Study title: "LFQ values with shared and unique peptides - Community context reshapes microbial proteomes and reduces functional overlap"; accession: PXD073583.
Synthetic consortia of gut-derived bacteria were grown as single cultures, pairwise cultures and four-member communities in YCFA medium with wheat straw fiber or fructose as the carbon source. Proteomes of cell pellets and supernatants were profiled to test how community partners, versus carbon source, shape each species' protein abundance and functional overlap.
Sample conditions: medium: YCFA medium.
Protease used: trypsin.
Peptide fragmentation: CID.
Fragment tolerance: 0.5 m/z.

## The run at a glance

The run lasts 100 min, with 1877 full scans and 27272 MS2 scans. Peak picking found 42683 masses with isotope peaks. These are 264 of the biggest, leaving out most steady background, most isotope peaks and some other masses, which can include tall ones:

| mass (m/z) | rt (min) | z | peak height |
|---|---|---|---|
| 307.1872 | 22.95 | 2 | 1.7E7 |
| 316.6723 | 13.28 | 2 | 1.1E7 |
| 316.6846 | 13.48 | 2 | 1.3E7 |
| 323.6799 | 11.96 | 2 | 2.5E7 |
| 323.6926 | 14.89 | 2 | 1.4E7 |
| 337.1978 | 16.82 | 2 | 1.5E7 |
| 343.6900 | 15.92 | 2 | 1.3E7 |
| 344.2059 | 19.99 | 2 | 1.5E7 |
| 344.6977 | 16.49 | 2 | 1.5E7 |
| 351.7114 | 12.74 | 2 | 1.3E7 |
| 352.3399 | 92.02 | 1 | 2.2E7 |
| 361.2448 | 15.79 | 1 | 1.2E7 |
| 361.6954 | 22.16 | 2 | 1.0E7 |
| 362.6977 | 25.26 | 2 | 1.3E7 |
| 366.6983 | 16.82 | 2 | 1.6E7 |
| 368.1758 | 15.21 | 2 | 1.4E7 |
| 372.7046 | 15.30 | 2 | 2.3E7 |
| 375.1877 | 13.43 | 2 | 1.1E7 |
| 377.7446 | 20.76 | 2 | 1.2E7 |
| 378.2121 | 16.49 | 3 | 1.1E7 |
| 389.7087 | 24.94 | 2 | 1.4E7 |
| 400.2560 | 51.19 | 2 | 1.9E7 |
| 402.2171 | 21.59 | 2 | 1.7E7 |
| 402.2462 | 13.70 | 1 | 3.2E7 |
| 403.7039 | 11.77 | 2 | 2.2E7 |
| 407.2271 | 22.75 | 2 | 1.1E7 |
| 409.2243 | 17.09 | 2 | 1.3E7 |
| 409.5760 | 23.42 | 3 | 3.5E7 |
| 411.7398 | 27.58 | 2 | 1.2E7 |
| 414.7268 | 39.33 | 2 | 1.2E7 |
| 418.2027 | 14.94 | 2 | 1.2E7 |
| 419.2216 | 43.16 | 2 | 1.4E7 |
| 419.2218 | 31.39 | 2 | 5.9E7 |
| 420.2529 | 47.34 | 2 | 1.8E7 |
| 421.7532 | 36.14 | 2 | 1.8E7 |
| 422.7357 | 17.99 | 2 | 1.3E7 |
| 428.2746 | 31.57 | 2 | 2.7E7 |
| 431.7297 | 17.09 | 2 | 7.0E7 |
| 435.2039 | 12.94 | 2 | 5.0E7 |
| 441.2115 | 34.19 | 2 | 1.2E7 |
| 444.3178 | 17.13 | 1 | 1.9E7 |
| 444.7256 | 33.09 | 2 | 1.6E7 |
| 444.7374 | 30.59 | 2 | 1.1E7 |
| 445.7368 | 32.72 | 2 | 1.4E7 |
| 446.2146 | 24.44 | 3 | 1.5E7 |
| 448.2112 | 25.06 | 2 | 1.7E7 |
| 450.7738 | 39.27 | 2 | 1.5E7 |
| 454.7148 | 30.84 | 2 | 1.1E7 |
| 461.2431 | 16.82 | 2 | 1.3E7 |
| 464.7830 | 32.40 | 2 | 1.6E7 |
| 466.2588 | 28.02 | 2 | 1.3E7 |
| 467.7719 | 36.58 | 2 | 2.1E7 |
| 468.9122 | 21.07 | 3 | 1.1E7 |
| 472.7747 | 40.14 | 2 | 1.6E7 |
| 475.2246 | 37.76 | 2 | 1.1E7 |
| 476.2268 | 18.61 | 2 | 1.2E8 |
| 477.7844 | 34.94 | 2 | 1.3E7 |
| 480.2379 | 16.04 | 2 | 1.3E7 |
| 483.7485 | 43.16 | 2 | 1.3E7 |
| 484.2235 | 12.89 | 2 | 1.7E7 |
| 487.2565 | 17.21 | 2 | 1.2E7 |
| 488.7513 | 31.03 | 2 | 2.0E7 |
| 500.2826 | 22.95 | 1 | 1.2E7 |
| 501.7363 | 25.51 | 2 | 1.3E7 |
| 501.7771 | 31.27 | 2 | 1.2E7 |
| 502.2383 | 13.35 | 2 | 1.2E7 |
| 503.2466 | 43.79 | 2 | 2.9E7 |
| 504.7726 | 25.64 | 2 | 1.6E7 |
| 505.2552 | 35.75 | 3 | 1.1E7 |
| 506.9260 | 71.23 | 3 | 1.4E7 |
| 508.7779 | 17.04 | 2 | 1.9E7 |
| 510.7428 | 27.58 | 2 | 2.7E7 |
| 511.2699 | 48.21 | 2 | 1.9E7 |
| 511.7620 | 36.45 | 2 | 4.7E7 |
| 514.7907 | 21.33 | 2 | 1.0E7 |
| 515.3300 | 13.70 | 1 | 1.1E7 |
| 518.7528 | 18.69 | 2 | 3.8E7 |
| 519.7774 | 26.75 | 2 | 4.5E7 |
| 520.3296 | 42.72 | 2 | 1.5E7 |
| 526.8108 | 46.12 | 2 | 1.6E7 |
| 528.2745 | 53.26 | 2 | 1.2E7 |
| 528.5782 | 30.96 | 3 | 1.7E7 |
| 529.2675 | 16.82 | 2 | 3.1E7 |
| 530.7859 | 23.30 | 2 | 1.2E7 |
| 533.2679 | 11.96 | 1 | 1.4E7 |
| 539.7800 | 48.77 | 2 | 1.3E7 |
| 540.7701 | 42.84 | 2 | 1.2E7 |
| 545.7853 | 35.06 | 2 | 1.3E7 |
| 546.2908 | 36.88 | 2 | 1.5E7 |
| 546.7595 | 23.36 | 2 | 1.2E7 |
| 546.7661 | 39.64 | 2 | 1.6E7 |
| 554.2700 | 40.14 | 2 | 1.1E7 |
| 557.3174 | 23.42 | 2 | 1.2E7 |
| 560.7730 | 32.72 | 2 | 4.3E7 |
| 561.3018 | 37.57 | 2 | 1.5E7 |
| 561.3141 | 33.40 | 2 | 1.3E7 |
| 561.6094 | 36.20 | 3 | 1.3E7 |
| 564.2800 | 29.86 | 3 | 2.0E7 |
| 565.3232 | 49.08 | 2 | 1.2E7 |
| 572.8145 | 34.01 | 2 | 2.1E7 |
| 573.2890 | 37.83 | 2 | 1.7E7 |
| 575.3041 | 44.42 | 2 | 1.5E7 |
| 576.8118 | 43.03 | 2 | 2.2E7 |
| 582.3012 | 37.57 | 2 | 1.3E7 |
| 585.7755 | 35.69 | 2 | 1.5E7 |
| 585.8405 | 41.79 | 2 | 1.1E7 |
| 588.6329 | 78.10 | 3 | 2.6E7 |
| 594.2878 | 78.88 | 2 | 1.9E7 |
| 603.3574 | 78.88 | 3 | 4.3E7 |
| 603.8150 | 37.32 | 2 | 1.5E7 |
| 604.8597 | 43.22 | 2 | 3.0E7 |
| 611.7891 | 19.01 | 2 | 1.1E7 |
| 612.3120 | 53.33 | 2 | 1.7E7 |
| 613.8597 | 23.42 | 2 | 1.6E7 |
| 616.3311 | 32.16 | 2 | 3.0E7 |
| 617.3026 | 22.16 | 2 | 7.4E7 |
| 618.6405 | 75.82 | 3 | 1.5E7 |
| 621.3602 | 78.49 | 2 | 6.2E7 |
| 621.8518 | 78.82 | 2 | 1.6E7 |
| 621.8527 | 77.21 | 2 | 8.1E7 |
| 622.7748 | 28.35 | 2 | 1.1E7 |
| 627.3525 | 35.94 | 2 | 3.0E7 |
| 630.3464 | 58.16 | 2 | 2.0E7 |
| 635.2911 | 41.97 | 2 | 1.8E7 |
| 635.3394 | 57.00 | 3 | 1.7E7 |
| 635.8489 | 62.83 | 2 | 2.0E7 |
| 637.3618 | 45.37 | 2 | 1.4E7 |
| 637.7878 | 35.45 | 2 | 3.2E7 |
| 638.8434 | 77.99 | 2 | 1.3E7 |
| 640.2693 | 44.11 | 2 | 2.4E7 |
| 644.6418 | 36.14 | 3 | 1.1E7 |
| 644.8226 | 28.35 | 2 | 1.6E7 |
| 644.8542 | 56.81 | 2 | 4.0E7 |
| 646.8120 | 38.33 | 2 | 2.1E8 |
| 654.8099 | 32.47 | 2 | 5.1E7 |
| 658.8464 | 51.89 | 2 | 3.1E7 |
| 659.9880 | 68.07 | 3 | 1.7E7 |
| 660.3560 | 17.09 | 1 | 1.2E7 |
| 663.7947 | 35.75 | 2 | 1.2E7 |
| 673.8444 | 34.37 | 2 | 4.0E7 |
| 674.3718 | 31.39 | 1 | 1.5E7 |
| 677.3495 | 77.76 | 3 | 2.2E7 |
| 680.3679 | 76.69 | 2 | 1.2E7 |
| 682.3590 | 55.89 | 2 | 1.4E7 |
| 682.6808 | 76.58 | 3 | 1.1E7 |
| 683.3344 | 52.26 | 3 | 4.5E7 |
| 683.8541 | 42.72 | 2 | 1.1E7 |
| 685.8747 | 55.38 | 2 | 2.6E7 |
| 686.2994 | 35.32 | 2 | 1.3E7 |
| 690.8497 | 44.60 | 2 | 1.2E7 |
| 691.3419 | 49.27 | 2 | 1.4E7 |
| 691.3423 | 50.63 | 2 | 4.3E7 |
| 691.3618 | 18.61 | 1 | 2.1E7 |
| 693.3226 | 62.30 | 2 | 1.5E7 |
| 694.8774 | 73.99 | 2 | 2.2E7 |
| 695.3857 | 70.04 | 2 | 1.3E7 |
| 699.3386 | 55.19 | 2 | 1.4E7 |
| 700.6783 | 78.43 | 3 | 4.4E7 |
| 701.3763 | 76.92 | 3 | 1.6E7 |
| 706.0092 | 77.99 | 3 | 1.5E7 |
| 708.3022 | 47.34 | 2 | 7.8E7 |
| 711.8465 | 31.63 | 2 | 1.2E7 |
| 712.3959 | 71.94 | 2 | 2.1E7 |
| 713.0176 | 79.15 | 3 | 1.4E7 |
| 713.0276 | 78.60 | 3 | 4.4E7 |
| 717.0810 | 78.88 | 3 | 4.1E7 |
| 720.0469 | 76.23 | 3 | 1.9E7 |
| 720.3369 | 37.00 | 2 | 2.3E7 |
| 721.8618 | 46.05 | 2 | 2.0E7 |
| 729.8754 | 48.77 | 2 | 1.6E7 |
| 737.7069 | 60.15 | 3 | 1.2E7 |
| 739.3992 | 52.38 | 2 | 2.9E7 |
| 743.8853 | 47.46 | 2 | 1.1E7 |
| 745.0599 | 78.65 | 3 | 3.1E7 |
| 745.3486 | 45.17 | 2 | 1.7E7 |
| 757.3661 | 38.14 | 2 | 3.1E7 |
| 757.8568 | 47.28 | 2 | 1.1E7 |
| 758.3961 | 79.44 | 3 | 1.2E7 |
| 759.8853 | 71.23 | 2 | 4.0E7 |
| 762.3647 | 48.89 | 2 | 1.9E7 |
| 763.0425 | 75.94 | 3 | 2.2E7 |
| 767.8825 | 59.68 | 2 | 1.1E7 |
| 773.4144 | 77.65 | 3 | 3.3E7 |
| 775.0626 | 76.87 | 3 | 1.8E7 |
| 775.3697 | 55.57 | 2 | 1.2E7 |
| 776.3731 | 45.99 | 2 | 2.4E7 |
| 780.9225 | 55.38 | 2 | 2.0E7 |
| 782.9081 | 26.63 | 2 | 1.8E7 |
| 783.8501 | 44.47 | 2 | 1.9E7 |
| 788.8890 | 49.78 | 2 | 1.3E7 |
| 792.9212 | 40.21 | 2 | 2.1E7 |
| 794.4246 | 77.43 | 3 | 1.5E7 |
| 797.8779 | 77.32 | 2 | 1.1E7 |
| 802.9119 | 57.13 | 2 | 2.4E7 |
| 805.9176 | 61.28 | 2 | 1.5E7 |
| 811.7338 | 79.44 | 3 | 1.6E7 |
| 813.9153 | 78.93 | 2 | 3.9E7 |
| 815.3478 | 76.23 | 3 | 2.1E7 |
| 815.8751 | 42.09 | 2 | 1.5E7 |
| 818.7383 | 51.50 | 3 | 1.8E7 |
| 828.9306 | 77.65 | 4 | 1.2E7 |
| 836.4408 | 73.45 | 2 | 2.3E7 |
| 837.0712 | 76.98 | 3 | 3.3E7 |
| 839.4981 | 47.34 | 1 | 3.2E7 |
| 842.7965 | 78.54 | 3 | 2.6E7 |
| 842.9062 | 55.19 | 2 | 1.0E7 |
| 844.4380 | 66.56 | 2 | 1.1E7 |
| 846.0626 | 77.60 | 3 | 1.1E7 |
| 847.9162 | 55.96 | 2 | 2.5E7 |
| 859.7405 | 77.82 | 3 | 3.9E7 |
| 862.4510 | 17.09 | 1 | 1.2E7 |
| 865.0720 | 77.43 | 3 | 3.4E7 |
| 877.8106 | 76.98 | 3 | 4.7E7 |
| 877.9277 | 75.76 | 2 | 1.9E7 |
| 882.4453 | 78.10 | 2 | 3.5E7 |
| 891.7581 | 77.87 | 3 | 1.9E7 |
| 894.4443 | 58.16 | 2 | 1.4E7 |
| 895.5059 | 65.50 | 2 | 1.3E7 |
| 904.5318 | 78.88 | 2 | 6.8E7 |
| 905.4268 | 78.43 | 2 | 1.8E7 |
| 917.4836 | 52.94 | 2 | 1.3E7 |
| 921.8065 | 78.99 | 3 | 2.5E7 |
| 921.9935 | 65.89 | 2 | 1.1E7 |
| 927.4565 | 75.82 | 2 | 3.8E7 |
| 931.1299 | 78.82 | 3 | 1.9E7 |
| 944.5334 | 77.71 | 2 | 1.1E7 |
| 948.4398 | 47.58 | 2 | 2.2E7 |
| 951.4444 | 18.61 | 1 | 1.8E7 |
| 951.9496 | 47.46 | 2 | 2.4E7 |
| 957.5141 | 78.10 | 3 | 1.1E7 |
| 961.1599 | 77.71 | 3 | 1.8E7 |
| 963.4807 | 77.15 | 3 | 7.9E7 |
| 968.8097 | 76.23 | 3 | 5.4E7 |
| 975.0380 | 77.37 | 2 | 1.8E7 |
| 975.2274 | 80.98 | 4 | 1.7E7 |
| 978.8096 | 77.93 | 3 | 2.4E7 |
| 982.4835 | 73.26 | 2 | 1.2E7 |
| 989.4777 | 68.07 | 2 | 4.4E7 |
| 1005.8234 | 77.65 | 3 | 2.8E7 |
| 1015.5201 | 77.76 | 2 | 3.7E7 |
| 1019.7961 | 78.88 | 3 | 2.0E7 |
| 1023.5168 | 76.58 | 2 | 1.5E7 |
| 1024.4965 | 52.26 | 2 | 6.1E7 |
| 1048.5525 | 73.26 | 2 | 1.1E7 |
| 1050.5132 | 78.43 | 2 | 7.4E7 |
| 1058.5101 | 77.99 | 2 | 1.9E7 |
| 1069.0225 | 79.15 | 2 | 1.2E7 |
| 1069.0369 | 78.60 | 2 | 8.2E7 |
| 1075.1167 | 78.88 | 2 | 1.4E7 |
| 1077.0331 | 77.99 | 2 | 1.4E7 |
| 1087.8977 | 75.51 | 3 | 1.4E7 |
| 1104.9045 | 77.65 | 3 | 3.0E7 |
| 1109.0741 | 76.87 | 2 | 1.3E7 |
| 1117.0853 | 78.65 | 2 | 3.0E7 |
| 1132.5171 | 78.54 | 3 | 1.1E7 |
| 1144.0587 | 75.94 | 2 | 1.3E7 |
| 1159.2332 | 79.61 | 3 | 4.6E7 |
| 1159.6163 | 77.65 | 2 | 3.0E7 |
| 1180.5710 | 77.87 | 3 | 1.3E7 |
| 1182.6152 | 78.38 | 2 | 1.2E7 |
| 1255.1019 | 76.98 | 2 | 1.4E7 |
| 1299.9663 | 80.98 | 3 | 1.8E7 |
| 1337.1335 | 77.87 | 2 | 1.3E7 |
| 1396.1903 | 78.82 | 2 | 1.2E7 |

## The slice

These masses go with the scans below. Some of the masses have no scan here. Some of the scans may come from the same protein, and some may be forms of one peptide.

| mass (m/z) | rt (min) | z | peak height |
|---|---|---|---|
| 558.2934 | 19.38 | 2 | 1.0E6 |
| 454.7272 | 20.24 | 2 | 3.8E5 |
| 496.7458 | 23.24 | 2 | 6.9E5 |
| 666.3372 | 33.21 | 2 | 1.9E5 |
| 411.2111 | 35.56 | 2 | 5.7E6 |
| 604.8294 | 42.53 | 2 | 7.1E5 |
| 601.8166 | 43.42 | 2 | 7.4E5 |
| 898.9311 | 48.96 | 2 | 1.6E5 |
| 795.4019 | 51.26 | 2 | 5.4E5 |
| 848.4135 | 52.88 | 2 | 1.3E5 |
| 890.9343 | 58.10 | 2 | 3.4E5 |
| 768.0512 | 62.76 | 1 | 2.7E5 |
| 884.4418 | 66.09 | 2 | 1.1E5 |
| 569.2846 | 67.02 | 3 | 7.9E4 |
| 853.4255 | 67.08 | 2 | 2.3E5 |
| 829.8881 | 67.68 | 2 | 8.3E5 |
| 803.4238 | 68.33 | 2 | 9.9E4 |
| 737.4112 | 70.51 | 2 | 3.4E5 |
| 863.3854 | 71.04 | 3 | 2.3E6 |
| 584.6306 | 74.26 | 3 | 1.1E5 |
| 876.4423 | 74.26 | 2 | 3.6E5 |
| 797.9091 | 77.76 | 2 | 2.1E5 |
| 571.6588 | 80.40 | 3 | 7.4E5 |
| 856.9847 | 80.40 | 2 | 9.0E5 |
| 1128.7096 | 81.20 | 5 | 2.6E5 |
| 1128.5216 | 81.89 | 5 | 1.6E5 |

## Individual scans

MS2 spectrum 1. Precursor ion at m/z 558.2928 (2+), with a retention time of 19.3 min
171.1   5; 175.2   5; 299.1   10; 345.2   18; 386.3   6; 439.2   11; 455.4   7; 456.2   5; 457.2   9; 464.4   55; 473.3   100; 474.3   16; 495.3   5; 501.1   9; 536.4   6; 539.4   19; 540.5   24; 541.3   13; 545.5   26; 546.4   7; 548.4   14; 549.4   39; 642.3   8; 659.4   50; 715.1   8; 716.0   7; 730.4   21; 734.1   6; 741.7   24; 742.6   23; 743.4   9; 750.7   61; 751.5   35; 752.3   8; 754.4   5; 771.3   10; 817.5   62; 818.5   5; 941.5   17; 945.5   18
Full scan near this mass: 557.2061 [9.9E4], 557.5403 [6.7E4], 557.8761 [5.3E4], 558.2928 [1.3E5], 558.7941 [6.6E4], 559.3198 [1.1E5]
Ion assignments: 175.2 y1 +R | 345.2 y3 +GI | 474.3 y4 +E | 545.5 y5 +A | 659.4 y6 +N | 730.4 y7 +A | 817.5 y8 +S | 945.5 y9 +Q | 473.3 y9²⁺ | 171.1 b2 +AV | 299.1 b3 +Q | 386.3 b4 +S | 457.2 b5 +A | 642.3 b7 +NA | 771.3 b8 +E | 941.5 b10 +GI | 464.4 y9-H2O²⁺ | 439.2 b5-H2O | 754.4 b8-NH3 | 549.4 precursor-H2O²⁺ | 546.4 y5 13C | 818.5 y8 13C
Peptide candidates: {"AVQSANAEGIR": "firm"}
From: Regulator of protease activity HflC, stomatin/prohibitin superfamily (SAMN02745229_02980, A0A1M6AJH2, Butyrivibrio fibrisolvens)

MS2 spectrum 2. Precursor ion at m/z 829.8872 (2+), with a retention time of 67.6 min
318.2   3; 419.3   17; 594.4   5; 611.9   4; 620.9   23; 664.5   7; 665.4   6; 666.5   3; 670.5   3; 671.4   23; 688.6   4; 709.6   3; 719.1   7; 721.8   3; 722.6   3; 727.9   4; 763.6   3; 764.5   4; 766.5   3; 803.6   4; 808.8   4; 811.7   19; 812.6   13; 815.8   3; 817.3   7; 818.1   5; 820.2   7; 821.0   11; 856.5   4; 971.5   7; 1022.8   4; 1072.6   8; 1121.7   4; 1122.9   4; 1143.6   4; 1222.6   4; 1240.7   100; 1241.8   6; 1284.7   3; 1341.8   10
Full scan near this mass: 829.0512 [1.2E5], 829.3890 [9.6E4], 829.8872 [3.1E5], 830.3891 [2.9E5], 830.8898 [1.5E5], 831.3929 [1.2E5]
Ion assignments: 594.4 y5 | 856.5 y7 +FD | 971.5 y8 +D | 1072.6 y9 +T | 1143.6 y10 +A | 1240.7 y11 +P | 620.9 y11²⁺ | 1341.8 y12 +T | 671.4 y12²⁺ | 318.2 b3 +GFL | 419.3 b4 +T | 688.6 b7 +PAT | 803.6 b8 +D | 1222.6 y11-H2O | 611.9 y11-H2O²⁺ | 670.5 b7-H2O | 821.0 precursor-H2O²⁺ | 1241.8 y11 13C
Peptide candidates: {"GFLTPATDFDGEFNK": "firm"}
From: Aconitate hydratase (SAMN02745229_03088, A0A1M6B4F6, Butyrivibrio fibrisolvens)

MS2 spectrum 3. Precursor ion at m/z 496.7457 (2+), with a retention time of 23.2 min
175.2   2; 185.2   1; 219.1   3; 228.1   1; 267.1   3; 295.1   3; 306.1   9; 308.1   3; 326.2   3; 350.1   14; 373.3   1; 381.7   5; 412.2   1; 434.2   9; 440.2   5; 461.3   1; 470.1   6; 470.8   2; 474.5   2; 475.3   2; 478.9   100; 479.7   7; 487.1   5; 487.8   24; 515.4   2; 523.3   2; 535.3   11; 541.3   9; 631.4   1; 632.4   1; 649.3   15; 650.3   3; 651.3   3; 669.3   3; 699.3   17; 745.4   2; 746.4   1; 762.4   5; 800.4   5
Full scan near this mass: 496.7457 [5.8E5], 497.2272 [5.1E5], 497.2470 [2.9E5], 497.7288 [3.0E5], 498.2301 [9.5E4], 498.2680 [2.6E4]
Ion assignments: 175.2 y1 +R | 306.1 y2 +M | 434.2 y3 +Q | 535.3 y4 +T | 649.3 y5 +N | 762.4 y6 +I | 381.7 y6²⁺ | 326.2 b3-H2O | 440.2 b4-H2O | 541.3 b5-H2O | 669.3 b6-H2O | 800.4 b7-H2O | 487.8 precursor-H2O²⁺ | 650.3 y5 13C
Peptide candidates: {"ETINTQMR": "firm"}
From: Regulator of protease activity HflC, stomatin/prohibitin superfamily (SAMN02745229_02980, A0A1M6AJH2, Butyrivibrio fibrisolvens)

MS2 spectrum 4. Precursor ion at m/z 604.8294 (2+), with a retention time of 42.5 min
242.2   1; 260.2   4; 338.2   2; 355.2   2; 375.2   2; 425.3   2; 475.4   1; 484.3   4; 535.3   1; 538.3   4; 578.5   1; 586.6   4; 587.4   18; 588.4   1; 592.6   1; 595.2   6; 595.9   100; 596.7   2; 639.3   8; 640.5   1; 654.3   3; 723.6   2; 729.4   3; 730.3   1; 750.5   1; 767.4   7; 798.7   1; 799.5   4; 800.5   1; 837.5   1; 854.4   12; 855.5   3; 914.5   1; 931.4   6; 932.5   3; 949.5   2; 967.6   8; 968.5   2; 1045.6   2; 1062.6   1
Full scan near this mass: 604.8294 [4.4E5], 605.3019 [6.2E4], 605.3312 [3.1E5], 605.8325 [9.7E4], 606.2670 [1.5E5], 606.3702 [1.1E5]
Ion assignments: 260.2 y2 +IK | 375.2 y3 +D | 538.3 y4 +Y | 639.3 y5 +T | 767.4 y6 +Q | 854.4 y7 +S | 967.6 y8 +L | 484.3 y8²⁺ | 338.2 b3-NH3 | 425.3 b4-NH3 | 654.3 b6-NH3 | 931.4 b8-H2O | 1045.6 b9-NH3 | 595.9 precursor-H2O²⁺ | 640.5 y5 13C | 855.5 y7 13C | 968.5 y8 13C
Peptide candidates: {"QLLSQTYDIK": "firm"}
From: Aconitate hydratase (SAMN02745229_03088, A0A1M6B4F6, Butyrivibrio fibrisolvens)

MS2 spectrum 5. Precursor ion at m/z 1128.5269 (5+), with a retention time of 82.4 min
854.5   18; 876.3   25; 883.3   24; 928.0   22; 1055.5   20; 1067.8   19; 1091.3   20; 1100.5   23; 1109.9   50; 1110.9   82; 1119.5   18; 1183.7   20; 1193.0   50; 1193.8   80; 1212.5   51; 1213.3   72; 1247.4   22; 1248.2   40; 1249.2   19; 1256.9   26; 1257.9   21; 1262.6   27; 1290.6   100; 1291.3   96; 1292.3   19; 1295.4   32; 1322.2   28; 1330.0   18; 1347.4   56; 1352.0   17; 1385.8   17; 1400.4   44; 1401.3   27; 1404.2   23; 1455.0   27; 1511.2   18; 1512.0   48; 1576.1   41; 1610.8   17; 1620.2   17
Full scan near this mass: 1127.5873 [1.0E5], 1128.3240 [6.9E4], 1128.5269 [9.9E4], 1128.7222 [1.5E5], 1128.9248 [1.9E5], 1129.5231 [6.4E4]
Ion assignments: -
Peptide candidates: unknown

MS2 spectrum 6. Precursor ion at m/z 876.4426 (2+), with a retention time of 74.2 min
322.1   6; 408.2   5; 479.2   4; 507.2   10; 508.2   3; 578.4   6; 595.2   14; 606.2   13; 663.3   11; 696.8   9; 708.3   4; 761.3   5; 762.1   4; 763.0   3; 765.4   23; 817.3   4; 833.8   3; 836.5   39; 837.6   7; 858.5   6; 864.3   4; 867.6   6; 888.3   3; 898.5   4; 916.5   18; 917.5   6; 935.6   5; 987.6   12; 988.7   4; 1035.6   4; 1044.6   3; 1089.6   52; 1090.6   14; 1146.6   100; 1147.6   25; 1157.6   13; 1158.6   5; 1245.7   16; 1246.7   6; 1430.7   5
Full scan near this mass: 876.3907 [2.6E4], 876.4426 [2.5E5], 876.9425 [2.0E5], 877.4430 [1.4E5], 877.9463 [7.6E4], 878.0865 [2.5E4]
Ion assignments: 322.1 y2 +FR | 595.2 y5 +SAD | 708.3 y6 +L | 765.4 y7 +G | 836.5 y8 +A | 935.6 y9 +V | 1089.6 y11 +PG | 1146.6 y12 +G | 1245.7 y13 +V | 696.8 y14²⁺ +F | 761.3 y15²⁺ +E | 507.2 b4 | 606.2 b5 +V | 663.3 b6 +G | 817.3 b8 +PG | 916.5 b9 +V | 987.6 b10 +A | 1044.6 b11 +G | 1157.6 b12 +L | 1430.7 b15 +SAD | 898.5 b9-H2O | 479.2 a4 | 867.6 precursor-H2O²⁺ | 837.6 y8 13C | 988.7 b10 13C | 1090.6 y11 13C | 1147.6 y12 13C | 1158.6 b12 13C | 1246.7 y13 13C
Peptide candidates: {"VMEFVGPGVAGLSADFR": "firm"}
From: Aconitate hydratase (SAMN02745229_03088, A0A1M6B4F6, Butyrivibrio fibrisolvens)

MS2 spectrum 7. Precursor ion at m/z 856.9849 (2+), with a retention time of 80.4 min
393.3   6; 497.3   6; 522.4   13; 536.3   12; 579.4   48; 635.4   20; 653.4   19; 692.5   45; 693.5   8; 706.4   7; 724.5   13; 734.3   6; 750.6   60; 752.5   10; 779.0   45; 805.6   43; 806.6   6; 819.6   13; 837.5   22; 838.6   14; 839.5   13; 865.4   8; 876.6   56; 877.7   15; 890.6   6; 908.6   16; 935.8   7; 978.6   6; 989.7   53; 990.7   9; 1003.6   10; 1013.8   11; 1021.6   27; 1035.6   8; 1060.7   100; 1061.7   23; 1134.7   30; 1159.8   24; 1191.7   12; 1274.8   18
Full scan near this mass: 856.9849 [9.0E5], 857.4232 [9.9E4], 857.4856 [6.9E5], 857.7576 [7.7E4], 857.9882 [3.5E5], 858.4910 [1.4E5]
Ion assignments: 393.3 y3 +VFK | 522.4 y4 +E | 579.4 y5 +G | 692.5 y6 +I | 805.6 y7 +I | 876.6 y8 +A | 989.7 y9 +L | 1060.7 y10 +A | 1159.8 y11 +V | 1274.8 y12 +D | 750.6 y14²⁺ +PQ | 779.0 y15²⁺ +G | 653.4 b7 | 724.5 b8 +A | 837.5 b9 +L | 908.6 b10 +A | 1021.6 b11 +I | 1134.7 b12 +I | 1191.7 b13 +G | 536.3 b6-H2O | 635.4 b7-H2O | 706.4 b8-H2O | 890.6 b10-H2O | 1003.6 b11-H2O | 819.6 b9-H2O or y16-H2O²⁺ | 693.5 y6 13C | 806.6 y7 13C | 838.6 b9 13C | 877.7 y8 13C | 990.7 y9 13C | 1061.7 y10 13C
Peptide candidates: {"GVGPQDVALAIIGEVFK": "firm"}
From: Aconitate hydratase (SAMN02745229_03088, A0A1M6B4F6, Butyrivibrio fibrisolvens)

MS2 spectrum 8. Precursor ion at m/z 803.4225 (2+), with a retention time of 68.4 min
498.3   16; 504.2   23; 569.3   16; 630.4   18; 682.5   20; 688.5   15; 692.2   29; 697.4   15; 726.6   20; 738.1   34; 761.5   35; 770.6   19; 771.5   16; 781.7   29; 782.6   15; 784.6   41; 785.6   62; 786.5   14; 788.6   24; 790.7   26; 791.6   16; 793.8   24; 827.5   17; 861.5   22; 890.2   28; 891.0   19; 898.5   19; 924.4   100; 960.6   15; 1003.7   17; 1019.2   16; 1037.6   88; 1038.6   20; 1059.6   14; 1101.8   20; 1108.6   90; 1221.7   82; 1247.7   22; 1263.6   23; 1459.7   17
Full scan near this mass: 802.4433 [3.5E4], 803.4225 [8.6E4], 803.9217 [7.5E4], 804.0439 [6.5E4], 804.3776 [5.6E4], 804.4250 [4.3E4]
Ion assignments: 630.4 y6 | 761.5 y7 +M | 924.4 y8 +Y | 1037.6 y9 +I | 1108.6 y10 +A | 1221.7 y11 +I | 738.1 y14²⁺ +PGV | 498.3 b5 | 569.3 b6 +A | 682.5 b7 +I | 1263.6 b12 | 1459.7 b14 +PV | 827.5 b8-H2O | 1059.6 b10-H2O | 1038.6 y9 13C
Peptide candidates: {"MPGVIAIYMTGEPVK": "firm"}
From: Aconitate hydratase (SAMN02745229_03088, A0A1M6B4F6, Butyrivibrio fibrisolvens)

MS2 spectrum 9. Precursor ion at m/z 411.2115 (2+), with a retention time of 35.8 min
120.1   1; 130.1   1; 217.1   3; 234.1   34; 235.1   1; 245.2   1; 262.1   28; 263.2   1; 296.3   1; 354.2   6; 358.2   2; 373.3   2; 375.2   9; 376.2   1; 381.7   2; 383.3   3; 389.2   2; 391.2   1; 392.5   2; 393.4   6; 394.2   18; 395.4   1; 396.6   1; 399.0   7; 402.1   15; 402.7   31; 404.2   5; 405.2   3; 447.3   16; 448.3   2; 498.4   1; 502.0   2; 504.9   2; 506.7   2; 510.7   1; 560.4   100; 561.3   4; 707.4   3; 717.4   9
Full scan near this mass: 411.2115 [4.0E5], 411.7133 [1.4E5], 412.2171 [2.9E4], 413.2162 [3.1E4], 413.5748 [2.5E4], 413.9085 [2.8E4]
Ion assignments: -
Peptide candidates: unidentified

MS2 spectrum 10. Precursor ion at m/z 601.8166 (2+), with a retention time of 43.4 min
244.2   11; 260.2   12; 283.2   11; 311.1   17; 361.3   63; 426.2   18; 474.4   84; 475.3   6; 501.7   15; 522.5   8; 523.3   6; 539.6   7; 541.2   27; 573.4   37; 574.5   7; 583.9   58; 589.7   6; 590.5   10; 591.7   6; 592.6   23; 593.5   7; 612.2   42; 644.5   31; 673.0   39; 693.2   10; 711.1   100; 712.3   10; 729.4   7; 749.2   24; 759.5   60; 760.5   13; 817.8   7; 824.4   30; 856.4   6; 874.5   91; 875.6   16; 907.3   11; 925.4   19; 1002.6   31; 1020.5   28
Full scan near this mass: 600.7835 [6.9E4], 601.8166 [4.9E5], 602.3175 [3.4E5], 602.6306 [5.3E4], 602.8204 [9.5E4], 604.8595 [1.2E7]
Ion assignments: 260.2 y2 +IK | 361.3 y3 +T | 474.4 y4 +L | 573.4 y5 +V | 644.5 y6 +A | 759.5 y7 +D | 874.5 y8 +D | 1002.6 y10 +GA | 501.7 y10²⁺ | 729.4 b8 | 856.4 y8-H2O | 311.1 b4-H2O | 426.2 b5-H2O | 541.2 b6-H2O | 612.2 b7-H2O | 824.4 b9-H2O | 925.4 b10-H2O | 592.6 precursor-H2O²⁺ | 475.3 y4 13C | 574.5 y5 13C | 760.5 y7 13C | 875.6 y8 13C
Peptide candidates: {"EAGADDAVLTIK": "firm"}
From: Regulator of protease activity HflC, stomatin/prohibitin superfamily (SAMN02745229_02980, A0A1M6AJH2, Butyrivibrio fibrisolvens)

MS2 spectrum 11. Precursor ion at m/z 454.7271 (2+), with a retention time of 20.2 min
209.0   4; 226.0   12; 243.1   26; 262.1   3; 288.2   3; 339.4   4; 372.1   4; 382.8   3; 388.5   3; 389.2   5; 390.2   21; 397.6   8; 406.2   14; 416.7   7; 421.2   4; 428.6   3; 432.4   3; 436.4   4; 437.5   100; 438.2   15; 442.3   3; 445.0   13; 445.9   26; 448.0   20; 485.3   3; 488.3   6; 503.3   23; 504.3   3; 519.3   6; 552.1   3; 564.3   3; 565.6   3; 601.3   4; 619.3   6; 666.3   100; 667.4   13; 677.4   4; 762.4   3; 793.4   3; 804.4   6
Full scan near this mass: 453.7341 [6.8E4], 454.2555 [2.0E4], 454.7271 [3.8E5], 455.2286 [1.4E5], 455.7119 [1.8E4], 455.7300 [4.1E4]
Ion assignments: 262.1 y2 +DK | 390.2 y4 +GA | 503.3 y5 +I | 666.3 y6 +Y | 243.1 b2 +NQ | 406.2 b3 +Y | 519.3 b4 +I | 762.4 b7 +GAD | 372.1 y4-H2O | 485.3 y5-H2O | 226.0 b2-NH3 | 389.2 b3-NH3 | 619.3 a6 | 445.9 precursor-H2O²⁺ | 504.3 y5 13C | 667.4 y6 13C
Peptide candidates: {"NQYIGADK": "good"}
From: Aconitate hydratase (SAMN02745229_03088, A0A1M6B4F6, Butyrivibrio fibrisolvens)

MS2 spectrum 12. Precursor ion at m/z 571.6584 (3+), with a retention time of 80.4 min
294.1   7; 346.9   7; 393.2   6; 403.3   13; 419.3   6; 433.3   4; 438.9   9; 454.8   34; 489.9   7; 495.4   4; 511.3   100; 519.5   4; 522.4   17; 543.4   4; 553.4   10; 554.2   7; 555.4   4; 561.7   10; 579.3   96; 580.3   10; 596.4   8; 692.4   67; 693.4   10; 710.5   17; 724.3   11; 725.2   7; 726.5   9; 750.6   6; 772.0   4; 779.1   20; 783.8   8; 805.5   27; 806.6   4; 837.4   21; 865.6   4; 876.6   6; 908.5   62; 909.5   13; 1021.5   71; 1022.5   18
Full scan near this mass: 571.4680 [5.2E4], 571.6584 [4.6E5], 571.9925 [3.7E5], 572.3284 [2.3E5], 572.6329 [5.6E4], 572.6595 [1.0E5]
Same neutral mass as scan 7, at another charge and at about the same time. The peaks in common include that scan's y3, y4, y5, y6, y7, y8, y14²⁺ and y15²⁺.
Ion assignments: 294.1 y2 +FK | 393.2 y3 +V | 522.4 y4 +E | 579.3 y5 +G | 692.4 y6 +I | 346.9 y6²⁺ | 805.5 y7 +I | 403.3 y7²⁺ | 876.6 y8 +A | 438.9 y8²⁺ | 495.4 y9²⁺ +L | 750.6 y14²⁺ | 779.1 y15²⁺ +G | 554.2 b6 | 724.3 b8 +VA | 837.4 b9 +L | 419.3 b9²⁺ | 908.5 b10 +A | 454.8 b10²⁺ | 1021.5 b11 +I | 511.3 b11²⁺ | 596.4 b13²⁺ +IG | 710.5 b15²⁺ +EV | 783.8 b16²⁺ +F | 555.4 b6 13C | 693.4 y6 13C | 725.2 b8 13C | 806.6 y7 13C | 909.5 b10 13C | 1022.5 b11 13C
Peptide candidates: {"GVGPQDVALAIIGEVFK": "firm"}
From: Aconitate hydratase (SAMN02745229_03088, A0A1M6B4F6, Butyrivibrio fibrisolvens)

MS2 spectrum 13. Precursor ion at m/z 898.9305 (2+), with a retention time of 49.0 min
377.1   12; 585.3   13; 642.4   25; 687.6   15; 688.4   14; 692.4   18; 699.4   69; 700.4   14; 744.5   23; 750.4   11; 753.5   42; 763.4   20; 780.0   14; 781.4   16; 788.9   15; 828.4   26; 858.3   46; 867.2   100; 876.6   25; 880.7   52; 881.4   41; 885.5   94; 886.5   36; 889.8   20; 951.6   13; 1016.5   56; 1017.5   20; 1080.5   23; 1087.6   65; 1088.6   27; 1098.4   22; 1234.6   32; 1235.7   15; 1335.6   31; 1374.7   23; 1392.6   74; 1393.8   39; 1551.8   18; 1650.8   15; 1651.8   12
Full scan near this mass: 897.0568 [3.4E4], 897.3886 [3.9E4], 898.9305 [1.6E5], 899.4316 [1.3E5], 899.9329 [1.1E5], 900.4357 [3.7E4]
Ion assignments: 585.3 y5 | 642.4 y6 +G | 699.4 y7 +G | 828.4 y8 +E | 885.5 y9 +G | 1016.5 y10 +M | 1087.6 y11 +A | 1234.6 y12 +M(+15.99) | 1335.6 y13 +T | 1392.6 y14 +G | 753.5 y15²⁺ +L | 788.9 y16²⁺ +A | 781.4 b8 | 1098.4 b11 +MGE | 1551.8 b16 | 1650.8 b17 +V | 744.5 y15-H2O²⁺ | 780.0 y16-H2O²⁺ | 692.4 b7-H2O | 763.4 b8-H2O | 1080.5 b11-H2O | 377.1 a4 | 889.8 precursor-H2O²⁺ | 700.4 y7 13C | 886.5 y9 13C | 1017.5 y10 13C | 1088.6 y11 13C | 1235.7 y12 13C | 1393.8 y14 13C | 1651.8 b17 13C
Peptide candidates: {"YGALGTM(+15.99)AMGEGGPELVK": "firm"}
From: Aconitate hydratase (SAMN02745229_03088, A0A1M6B4F6, Butyrivibrio fibrisolvens)

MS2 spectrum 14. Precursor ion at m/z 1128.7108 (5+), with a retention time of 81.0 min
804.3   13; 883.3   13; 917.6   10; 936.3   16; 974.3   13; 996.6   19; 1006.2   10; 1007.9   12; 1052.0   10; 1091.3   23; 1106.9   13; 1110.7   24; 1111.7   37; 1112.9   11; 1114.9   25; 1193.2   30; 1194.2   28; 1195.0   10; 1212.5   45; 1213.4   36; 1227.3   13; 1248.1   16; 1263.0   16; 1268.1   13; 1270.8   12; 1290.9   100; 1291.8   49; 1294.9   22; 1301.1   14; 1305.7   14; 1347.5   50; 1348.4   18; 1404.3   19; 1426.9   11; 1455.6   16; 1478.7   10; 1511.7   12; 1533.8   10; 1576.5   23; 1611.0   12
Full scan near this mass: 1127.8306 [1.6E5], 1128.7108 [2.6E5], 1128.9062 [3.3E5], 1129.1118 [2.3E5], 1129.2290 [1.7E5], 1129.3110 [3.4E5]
Ion assignments: -
Peptide candidates: unassigned

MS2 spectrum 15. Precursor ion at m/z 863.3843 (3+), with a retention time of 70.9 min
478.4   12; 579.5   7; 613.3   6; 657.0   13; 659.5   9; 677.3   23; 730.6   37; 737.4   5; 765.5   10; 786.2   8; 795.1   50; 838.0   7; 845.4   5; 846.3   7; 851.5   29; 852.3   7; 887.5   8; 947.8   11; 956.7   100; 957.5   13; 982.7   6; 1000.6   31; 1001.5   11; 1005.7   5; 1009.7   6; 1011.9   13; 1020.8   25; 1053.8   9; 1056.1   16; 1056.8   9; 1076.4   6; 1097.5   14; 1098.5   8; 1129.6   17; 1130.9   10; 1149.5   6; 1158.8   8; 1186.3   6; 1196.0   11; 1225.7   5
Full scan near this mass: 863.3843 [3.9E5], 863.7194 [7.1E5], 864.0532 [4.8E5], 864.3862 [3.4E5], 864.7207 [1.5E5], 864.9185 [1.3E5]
Ion assignments: -
Peptide candidates: no reliable match

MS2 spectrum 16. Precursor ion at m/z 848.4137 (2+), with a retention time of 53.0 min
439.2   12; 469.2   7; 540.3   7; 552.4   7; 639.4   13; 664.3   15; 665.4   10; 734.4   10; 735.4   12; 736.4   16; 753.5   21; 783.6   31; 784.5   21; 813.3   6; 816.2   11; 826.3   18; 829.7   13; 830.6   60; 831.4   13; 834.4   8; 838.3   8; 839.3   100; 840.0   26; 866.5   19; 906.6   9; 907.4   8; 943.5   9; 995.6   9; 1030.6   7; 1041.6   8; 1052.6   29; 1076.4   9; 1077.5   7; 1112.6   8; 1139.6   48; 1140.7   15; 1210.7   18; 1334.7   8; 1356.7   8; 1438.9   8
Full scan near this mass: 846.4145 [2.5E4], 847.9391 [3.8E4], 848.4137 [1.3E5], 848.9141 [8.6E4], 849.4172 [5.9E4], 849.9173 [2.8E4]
Ion assignments: 439.2 y3 +TYR | 552.4 y4 +I | 639.4 y5 +S | 753.5 y6 +N | 866.5 y7 +L | 995.6 y8 +E | 1052.6 y9 +G | 1139.6 y10 +S | 1210.7 y11 +A | 1438.9 y13 +DL | 943.5 b9 | 735.4 y6-H2O | 736.4 y6-NH3 | 469.2 b4-NH3 | 540.3 b5-NH3 | 813.3 b8-NH3 | 839.3 precursor-H2O²⁺ | 1140.7 y10 13C
Peptide candidates: {"QEDLASGELNSITYR": "firm"}
From: Uncharacterized protein (SAMN02745229_02753, A0A1M5ZWW9, Butyrivibrio fibrisolvens)

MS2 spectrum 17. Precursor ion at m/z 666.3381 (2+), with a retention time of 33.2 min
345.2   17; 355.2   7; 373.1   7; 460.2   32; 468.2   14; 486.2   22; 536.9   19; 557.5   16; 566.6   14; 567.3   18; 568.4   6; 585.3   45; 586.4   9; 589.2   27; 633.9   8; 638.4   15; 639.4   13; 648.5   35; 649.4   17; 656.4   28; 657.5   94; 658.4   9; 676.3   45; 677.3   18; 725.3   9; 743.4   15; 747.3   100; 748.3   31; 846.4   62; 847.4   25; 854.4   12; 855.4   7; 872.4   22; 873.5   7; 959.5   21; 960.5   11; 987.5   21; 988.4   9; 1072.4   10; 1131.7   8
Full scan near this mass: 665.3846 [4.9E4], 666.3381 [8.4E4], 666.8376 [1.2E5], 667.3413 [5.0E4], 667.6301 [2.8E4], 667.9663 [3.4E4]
Ion assignments: 345.2 y3 +PTK | 460.2 y4 +D | 589.2 y5 +E | 676.3 y6 +S | 747.3 y7 +A | 846.4 y8 +V | 959.5 y9 +L | 1131.7 y11 +TA | 373.1 b4 | 486.2 b5 +L | 585.3 b6 +V | 656.4 b7 +A | 743.4 b8 +S | 872.4 b9 +E | 987.5 b10 +D | 355.2 b4-H2O | 468.2 b5-H2O | 567.3 b6-H2O | 638.4 b7-H2O | 725.3 b8-H2O | 854.4 b9-H2O | 657.5 precursor-H2O²⁺ | 568.4 b6-H2O 13C | 586.4 b6 13C | 677.3 y6 13C | 748.3 y7 13C | 847.4 y8 13C | 873.5 b9 13C | 960.5 y9 13C | 988.4 b10 13C
Peptide candidates: {"AETALVASEDPTK": "firm"}
From: Aconitate hydratase (SAMN02745229_03088, A0A1M6B4F6, Butyrivibrio fibrisolvens)

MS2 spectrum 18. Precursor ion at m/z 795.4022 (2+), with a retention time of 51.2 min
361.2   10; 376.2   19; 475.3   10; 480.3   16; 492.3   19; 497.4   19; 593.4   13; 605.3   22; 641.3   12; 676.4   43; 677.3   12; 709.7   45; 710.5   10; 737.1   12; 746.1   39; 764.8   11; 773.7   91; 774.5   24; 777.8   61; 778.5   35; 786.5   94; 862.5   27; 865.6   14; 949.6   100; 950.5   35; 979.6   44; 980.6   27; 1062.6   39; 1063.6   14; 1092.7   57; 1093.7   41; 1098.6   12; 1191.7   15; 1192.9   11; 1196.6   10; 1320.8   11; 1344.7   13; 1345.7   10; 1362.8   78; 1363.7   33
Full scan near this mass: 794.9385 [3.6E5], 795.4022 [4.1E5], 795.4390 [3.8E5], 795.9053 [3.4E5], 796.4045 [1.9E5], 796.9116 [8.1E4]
Ion assignments: 361.2 y3 +DAR | 492.3 y4 +M | 605.3 y5 +L | 676.4 y6 +A | 862.5 y8 +SV | 949.6 y9 +S | 1062.6 y10 +I | 1362.8 y13 +N(+0.98)GQ | 746.1 y14²⁺ +Q | 641.3 b6 | 1098.6 b11 | 1344.7 b13 +MD | 737.1 y14-H2O²⁺ | 475.3 y9²⁺ or y4-NH3 | 786.5 precursor-H2O²⁺ | 677.3 y6 13C | 950.5 y9 13C | 1063.6 y10 13C | 1363.7 y13 13C
Peptide candidates: {"VQN(+0.98)GQISSVALMDAR": "fair", "VQNGQ(+0.98)ISSVALMDAR": "speculative"}
Same sequence; the site is what is uncertain.
From: Aconitate hydratase (SAMN02745229_03088, A0A1M6B4F6, Butyrivibrio fibrisolvens)

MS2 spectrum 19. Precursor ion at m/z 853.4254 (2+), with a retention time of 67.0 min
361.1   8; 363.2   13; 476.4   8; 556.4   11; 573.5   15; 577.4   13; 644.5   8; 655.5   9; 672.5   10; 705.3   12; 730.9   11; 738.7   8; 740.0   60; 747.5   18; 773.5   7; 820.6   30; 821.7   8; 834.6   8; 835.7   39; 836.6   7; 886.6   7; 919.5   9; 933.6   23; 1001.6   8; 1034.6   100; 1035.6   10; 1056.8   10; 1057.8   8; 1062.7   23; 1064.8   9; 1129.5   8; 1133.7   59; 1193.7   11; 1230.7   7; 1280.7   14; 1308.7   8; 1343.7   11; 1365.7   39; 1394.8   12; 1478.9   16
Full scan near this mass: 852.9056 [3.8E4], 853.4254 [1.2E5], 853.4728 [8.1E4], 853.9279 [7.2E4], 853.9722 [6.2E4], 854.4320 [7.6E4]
Ion assignments: 363.2 y3 +TSR | 476.4 y4 +L | 577.4 y5 +T | 705.3 y6 +Q | 820.6 y7 +D | 933.6 y8 +L | 1062.7 y9 +E | 1193.7 y10 +M | 1308.7 y11 +D | 1365.7 y12 +G | 1478.9 y13 +I | 740.0 y13²⁺ | 644.5 b6 | 773.5 b7 +E | 886.6 b8 +L | 1001.6 b9 +D | 1129.5 b10 +Q | 1230.7 b11 +T | 1343.7 b12 +L | 821.7 y7 13C
Peptide candidates: {"NIIGDMELDQTLTSR": "firm"}
From: Regulator of protease activity HflC, stomatin/prohibitin superfamily (SAMN02745229_02980, A0A1M6AJH2, Butyrivibrio fibrisolvens)

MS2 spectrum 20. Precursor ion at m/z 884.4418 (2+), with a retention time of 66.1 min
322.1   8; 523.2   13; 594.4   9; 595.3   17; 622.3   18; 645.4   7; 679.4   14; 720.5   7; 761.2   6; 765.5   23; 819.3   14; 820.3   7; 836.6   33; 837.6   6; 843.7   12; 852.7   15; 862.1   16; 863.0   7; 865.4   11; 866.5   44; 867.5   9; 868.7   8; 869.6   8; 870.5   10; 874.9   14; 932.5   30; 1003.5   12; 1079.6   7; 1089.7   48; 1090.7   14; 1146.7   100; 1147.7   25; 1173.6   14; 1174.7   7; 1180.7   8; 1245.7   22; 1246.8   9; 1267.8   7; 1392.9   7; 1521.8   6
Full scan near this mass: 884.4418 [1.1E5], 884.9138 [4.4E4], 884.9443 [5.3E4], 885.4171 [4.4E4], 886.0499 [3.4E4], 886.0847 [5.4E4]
Compared with scan 6, the neutral mass is about 16.00 Da heavier. The peaks in common include scan 6's y2, y5, y7, y8, y11, y12 and y13. Shifted by that mass: scan 6's b4 to 523.2, b5 to 622.3, b6 to 679.4, b9 to 932.5, b10 to 1003.5.
Ion assignments: 322.1 y2 +FR | 595.3 y5 +SAD | 765.5 y7 +GL | 836.6 y8 +A | 1089.7 y11 +PGV | 1146.7 y12 +G | 1245.7 y13 +V | 1392.9 y14 +F | 1521.8 y15 +E | 523.2 b4 | 622.3 b5 +V | 679.4 b6 +G | 932.5 b9 +PGV | 1003.5 b10 +A | 1173.6 b12 +GL | 594.4 a5 | 837.6 y8 13C | 1090.7 y11 13C | 1147.7 y12 13C | 1174.7 b12 13C | 1246.8 y13 13C
Peptide candidates: {"VM(+15.99)EFVGPGVAGLSADFR": "firm"}
From: Aconitate hydratase (SAMN02745229_03088, A0A1M6B4F6, Butyrivibrio fibrisolvens)

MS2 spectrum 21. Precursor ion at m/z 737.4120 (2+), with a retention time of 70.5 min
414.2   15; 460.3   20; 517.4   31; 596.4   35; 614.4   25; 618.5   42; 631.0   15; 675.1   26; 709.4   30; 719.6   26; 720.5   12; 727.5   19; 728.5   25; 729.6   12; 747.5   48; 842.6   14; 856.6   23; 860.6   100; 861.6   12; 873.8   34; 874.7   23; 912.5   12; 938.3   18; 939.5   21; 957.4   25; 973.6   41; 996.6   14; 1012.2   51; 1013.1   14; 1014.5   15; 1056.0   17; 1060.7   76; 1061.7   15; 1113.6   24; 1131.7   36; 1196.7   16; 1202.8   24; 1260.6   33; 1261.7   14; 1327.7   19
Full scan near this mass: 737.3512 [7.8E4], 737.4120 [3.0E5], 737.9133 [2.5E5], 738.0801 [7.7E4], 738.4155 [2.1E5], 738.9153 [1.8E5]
Ion assignments: 460.3 y4 | 517.4 y5 +G | 618.5 y6 +T | 747.5 y7 +E | 860.6 y8 +L | 973.6 y9 +L | 1060.7 y10 +S | 1131.7 y11 +A | 1202.8 y12 +A | 414.2 b5 | 614.4 b7 +SL | 727.5 b8 +L | 856.6 b9 +E | 1014.5 b11 +TG | 1327.7 b14 +TVL | 842.6 y8-H2O | 596.4 b7-H2O | 709.4 b8-H2O | 939.5 b10-H2O | 996.6 b11-H2O | 1196.7 b13-H2O | 728.5 precursor-H2O²⁺ | 861.6 y8 13C | 1061.7 y10 13C
Peptide candidates: {"N(+0.98)GVAASLLETGTVLK": "firm"}
From: Aconitate hydratase (SAMN02745229_03088, A0A1M6B4F6, Butyrivibrio fibrisolvens)

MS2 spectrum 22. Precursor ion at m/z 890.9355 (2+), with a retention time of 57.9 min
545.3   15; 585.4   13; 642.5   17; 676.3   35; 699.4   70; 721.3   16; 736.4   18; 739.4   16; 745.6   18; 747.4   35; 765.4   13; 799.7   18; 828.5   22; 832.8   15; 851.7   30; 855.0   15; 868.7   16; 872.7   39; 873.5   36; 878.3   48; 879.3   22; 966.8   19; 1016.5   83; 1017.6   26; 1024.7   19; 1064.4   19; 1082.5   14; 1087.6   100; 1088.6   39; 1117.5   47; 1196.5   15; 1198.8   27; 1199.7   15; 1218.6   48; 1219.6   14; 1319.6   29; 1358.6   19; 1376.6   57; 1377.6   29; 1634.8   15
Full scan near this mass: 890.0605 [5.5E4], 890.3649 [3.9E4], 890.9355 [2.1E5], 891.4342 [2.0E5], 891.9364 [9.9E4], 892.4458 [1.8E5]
Relative to scan 13, the neutral mass is about 15.99 Da lighter. Recurring here: scan 13's y5, y6, y7, y8, y10 and y11. Shifted by that mass: scan 13's b8 to 765.4, b11 to 1082.5, b17 to 1634.8, y12 to 1218.6, y13 to 1319.6.
Ion assignments: 585.4 y5 | 642.5 y6 +G | 699.4 y7 +G | 828.5 y8 +E | 1016.5 y10 +MG | 1087.6 y11 +A | 1218.6 y12 +M | 1319.6 y13 +T | 1376.6 y14 +G | 745.6 y15²⁺ +L | 765.4 b8 | 1082.5 b11 +MGE | 1196.5 b13 +GG | 1634.8 b17 | 1358.6 y14-H2O | 736.4 y15-H2O²⁺ | 545.3 b6-H2O | 676.3 b7-H2O | 747.4 b8-H2O | 1064.4 b11-H2O | 1017.6 y10 13C | 1088.6 y11 13C | 1219.6 y12 13C | 1377.6 y14 13C
Peptide candidates: {"YGALGTMAMGEGGPELVK": "firm"}
From: Aconitate hydratase (SAMN02745229_03088, A0A1M6B4F6, Butyrivibrio fibrisolvens)

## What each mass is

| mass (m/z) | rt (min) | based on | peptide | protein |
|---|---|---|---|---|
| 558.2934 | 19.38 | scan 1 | AVQSANAEGIR | Regulator of protease activity HflC, stomatin/prohibitin superfamily (A0A1M6AJH2) |
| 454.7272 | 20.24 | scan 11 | NQYIGADK | Aconitate hydratase (A0A1M6B4F6) |
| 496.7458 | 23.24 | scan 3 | ETINTQMR | Regulator of protease activity HflC, stomatin/prohibitin superfamily (A0A1M6AJH2) |
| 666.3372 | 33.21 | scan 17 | AETALVASEDPTK | Aconitate hydratase (A0A1M6B4F6) |
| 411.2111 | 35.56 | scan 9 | no label | - |
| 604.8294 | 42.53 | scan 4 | QLLSQTYDIK | Aconitate hydratase (A0A1M6B4F6) |
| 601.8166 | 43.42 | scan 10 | EAGADDAVLTIK | Regulator of protease activity HflC, stomatin/prohibitin superfamily (A0A1M6AJH2) |
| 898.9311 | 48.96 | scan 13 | YGALGTM(+15.99)AMGEGGPELVK | Aconitate hydratase (A0A1M6B4F6) |
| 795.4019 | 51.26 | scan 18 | VQN(+0.98)GQISSVALMDAR (site uncertain) | Aconitate hydratase (A0A1M6B4F6) |
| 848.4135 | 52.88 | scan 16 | QEDLASGELNSITYR | Uncharacterized protein (A0A1M5ZWW9) |
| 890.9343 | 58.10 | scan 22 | YGALGTMAMGEGGPELVK | Aconitate hydratase (A0A1M6B4F6) |
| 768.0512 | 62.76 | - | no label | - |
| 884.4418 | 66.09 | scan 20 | VM(+15.99)EFVGPGVAGLSADFR | Aconitate hydratase (A0A1M6B4F6) |
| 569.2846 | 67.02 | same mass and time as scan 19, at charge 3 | NIIGDMELDQTLTSR | Regulator of protease activity HflC, stomatin/prohibitin superfamily (A0A1M6AJH2) |
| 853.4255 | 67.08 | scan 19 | NIIGDMELDQTLTSR | Regulator of protease activity HflC, stomatin/prohibitin superfamily (A0A1M6AJH2) |
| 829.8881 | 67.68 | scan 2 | GFLTPATDFDGEFNK | Aconitate hydratase (A0A1M6B4F6) |
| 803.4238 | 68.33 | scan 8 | MPGVIAIYMTGEPVK | Aconitate hydratase (A0A1M6B4F6) |
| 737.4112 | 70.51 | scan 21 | N(+0.98)GVAASLLETGTVLK | Aconitate hydratase (A0A1M6B4F6) |
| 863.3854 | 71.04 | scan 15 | no label | - |
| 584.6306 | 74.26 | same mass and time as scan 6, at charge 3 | VMEFVGPGVAGLSADFR | Aconitate hydratase (A0A1M6B4F6) |
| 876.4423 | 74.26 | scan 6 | VMEFVGPGVAGLSADFR | Aconitate hydratase (A0A1M6B4F6) |
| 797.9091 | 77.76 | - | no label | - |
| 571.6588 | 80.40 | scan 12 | GVGPQDVALAIIGEVFK | Aconitate hydratase (A0A1M6B4F6) |
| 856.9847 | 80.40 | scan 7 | GVGPQDVALAIIGEVFK | Aconitate hydratase (A0A1M6B4F6) |
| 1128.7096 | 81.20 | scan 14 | no label | - |
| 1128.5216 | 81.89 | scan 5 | no label | - |

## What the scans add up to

- Scans 1, 3, 10 and 19: 4 peptides of Regulator of protease activity HflC, stomatin/prohibitin superfamily (SAMN02745229_02980, A0A1M6AJH2, Butyrivibrio fibrisolvens). These scans cover residues 120-142, 244-254 and 258-269 of its 311 residues.
- Scans 2, 4, 6, 7, 8, 11, 12, 13, 17, 18, 20, 21 and 22: 10 peptides of Aconitate hydratase (SAMN02745229_03088, A0A1M6B4F6, Butyrivibrio fibrisolvens). These scans cover residues 163-222, 230-246, 386-393, 412-426, 462-476, 486-500 and 602-614 of its 764 residues.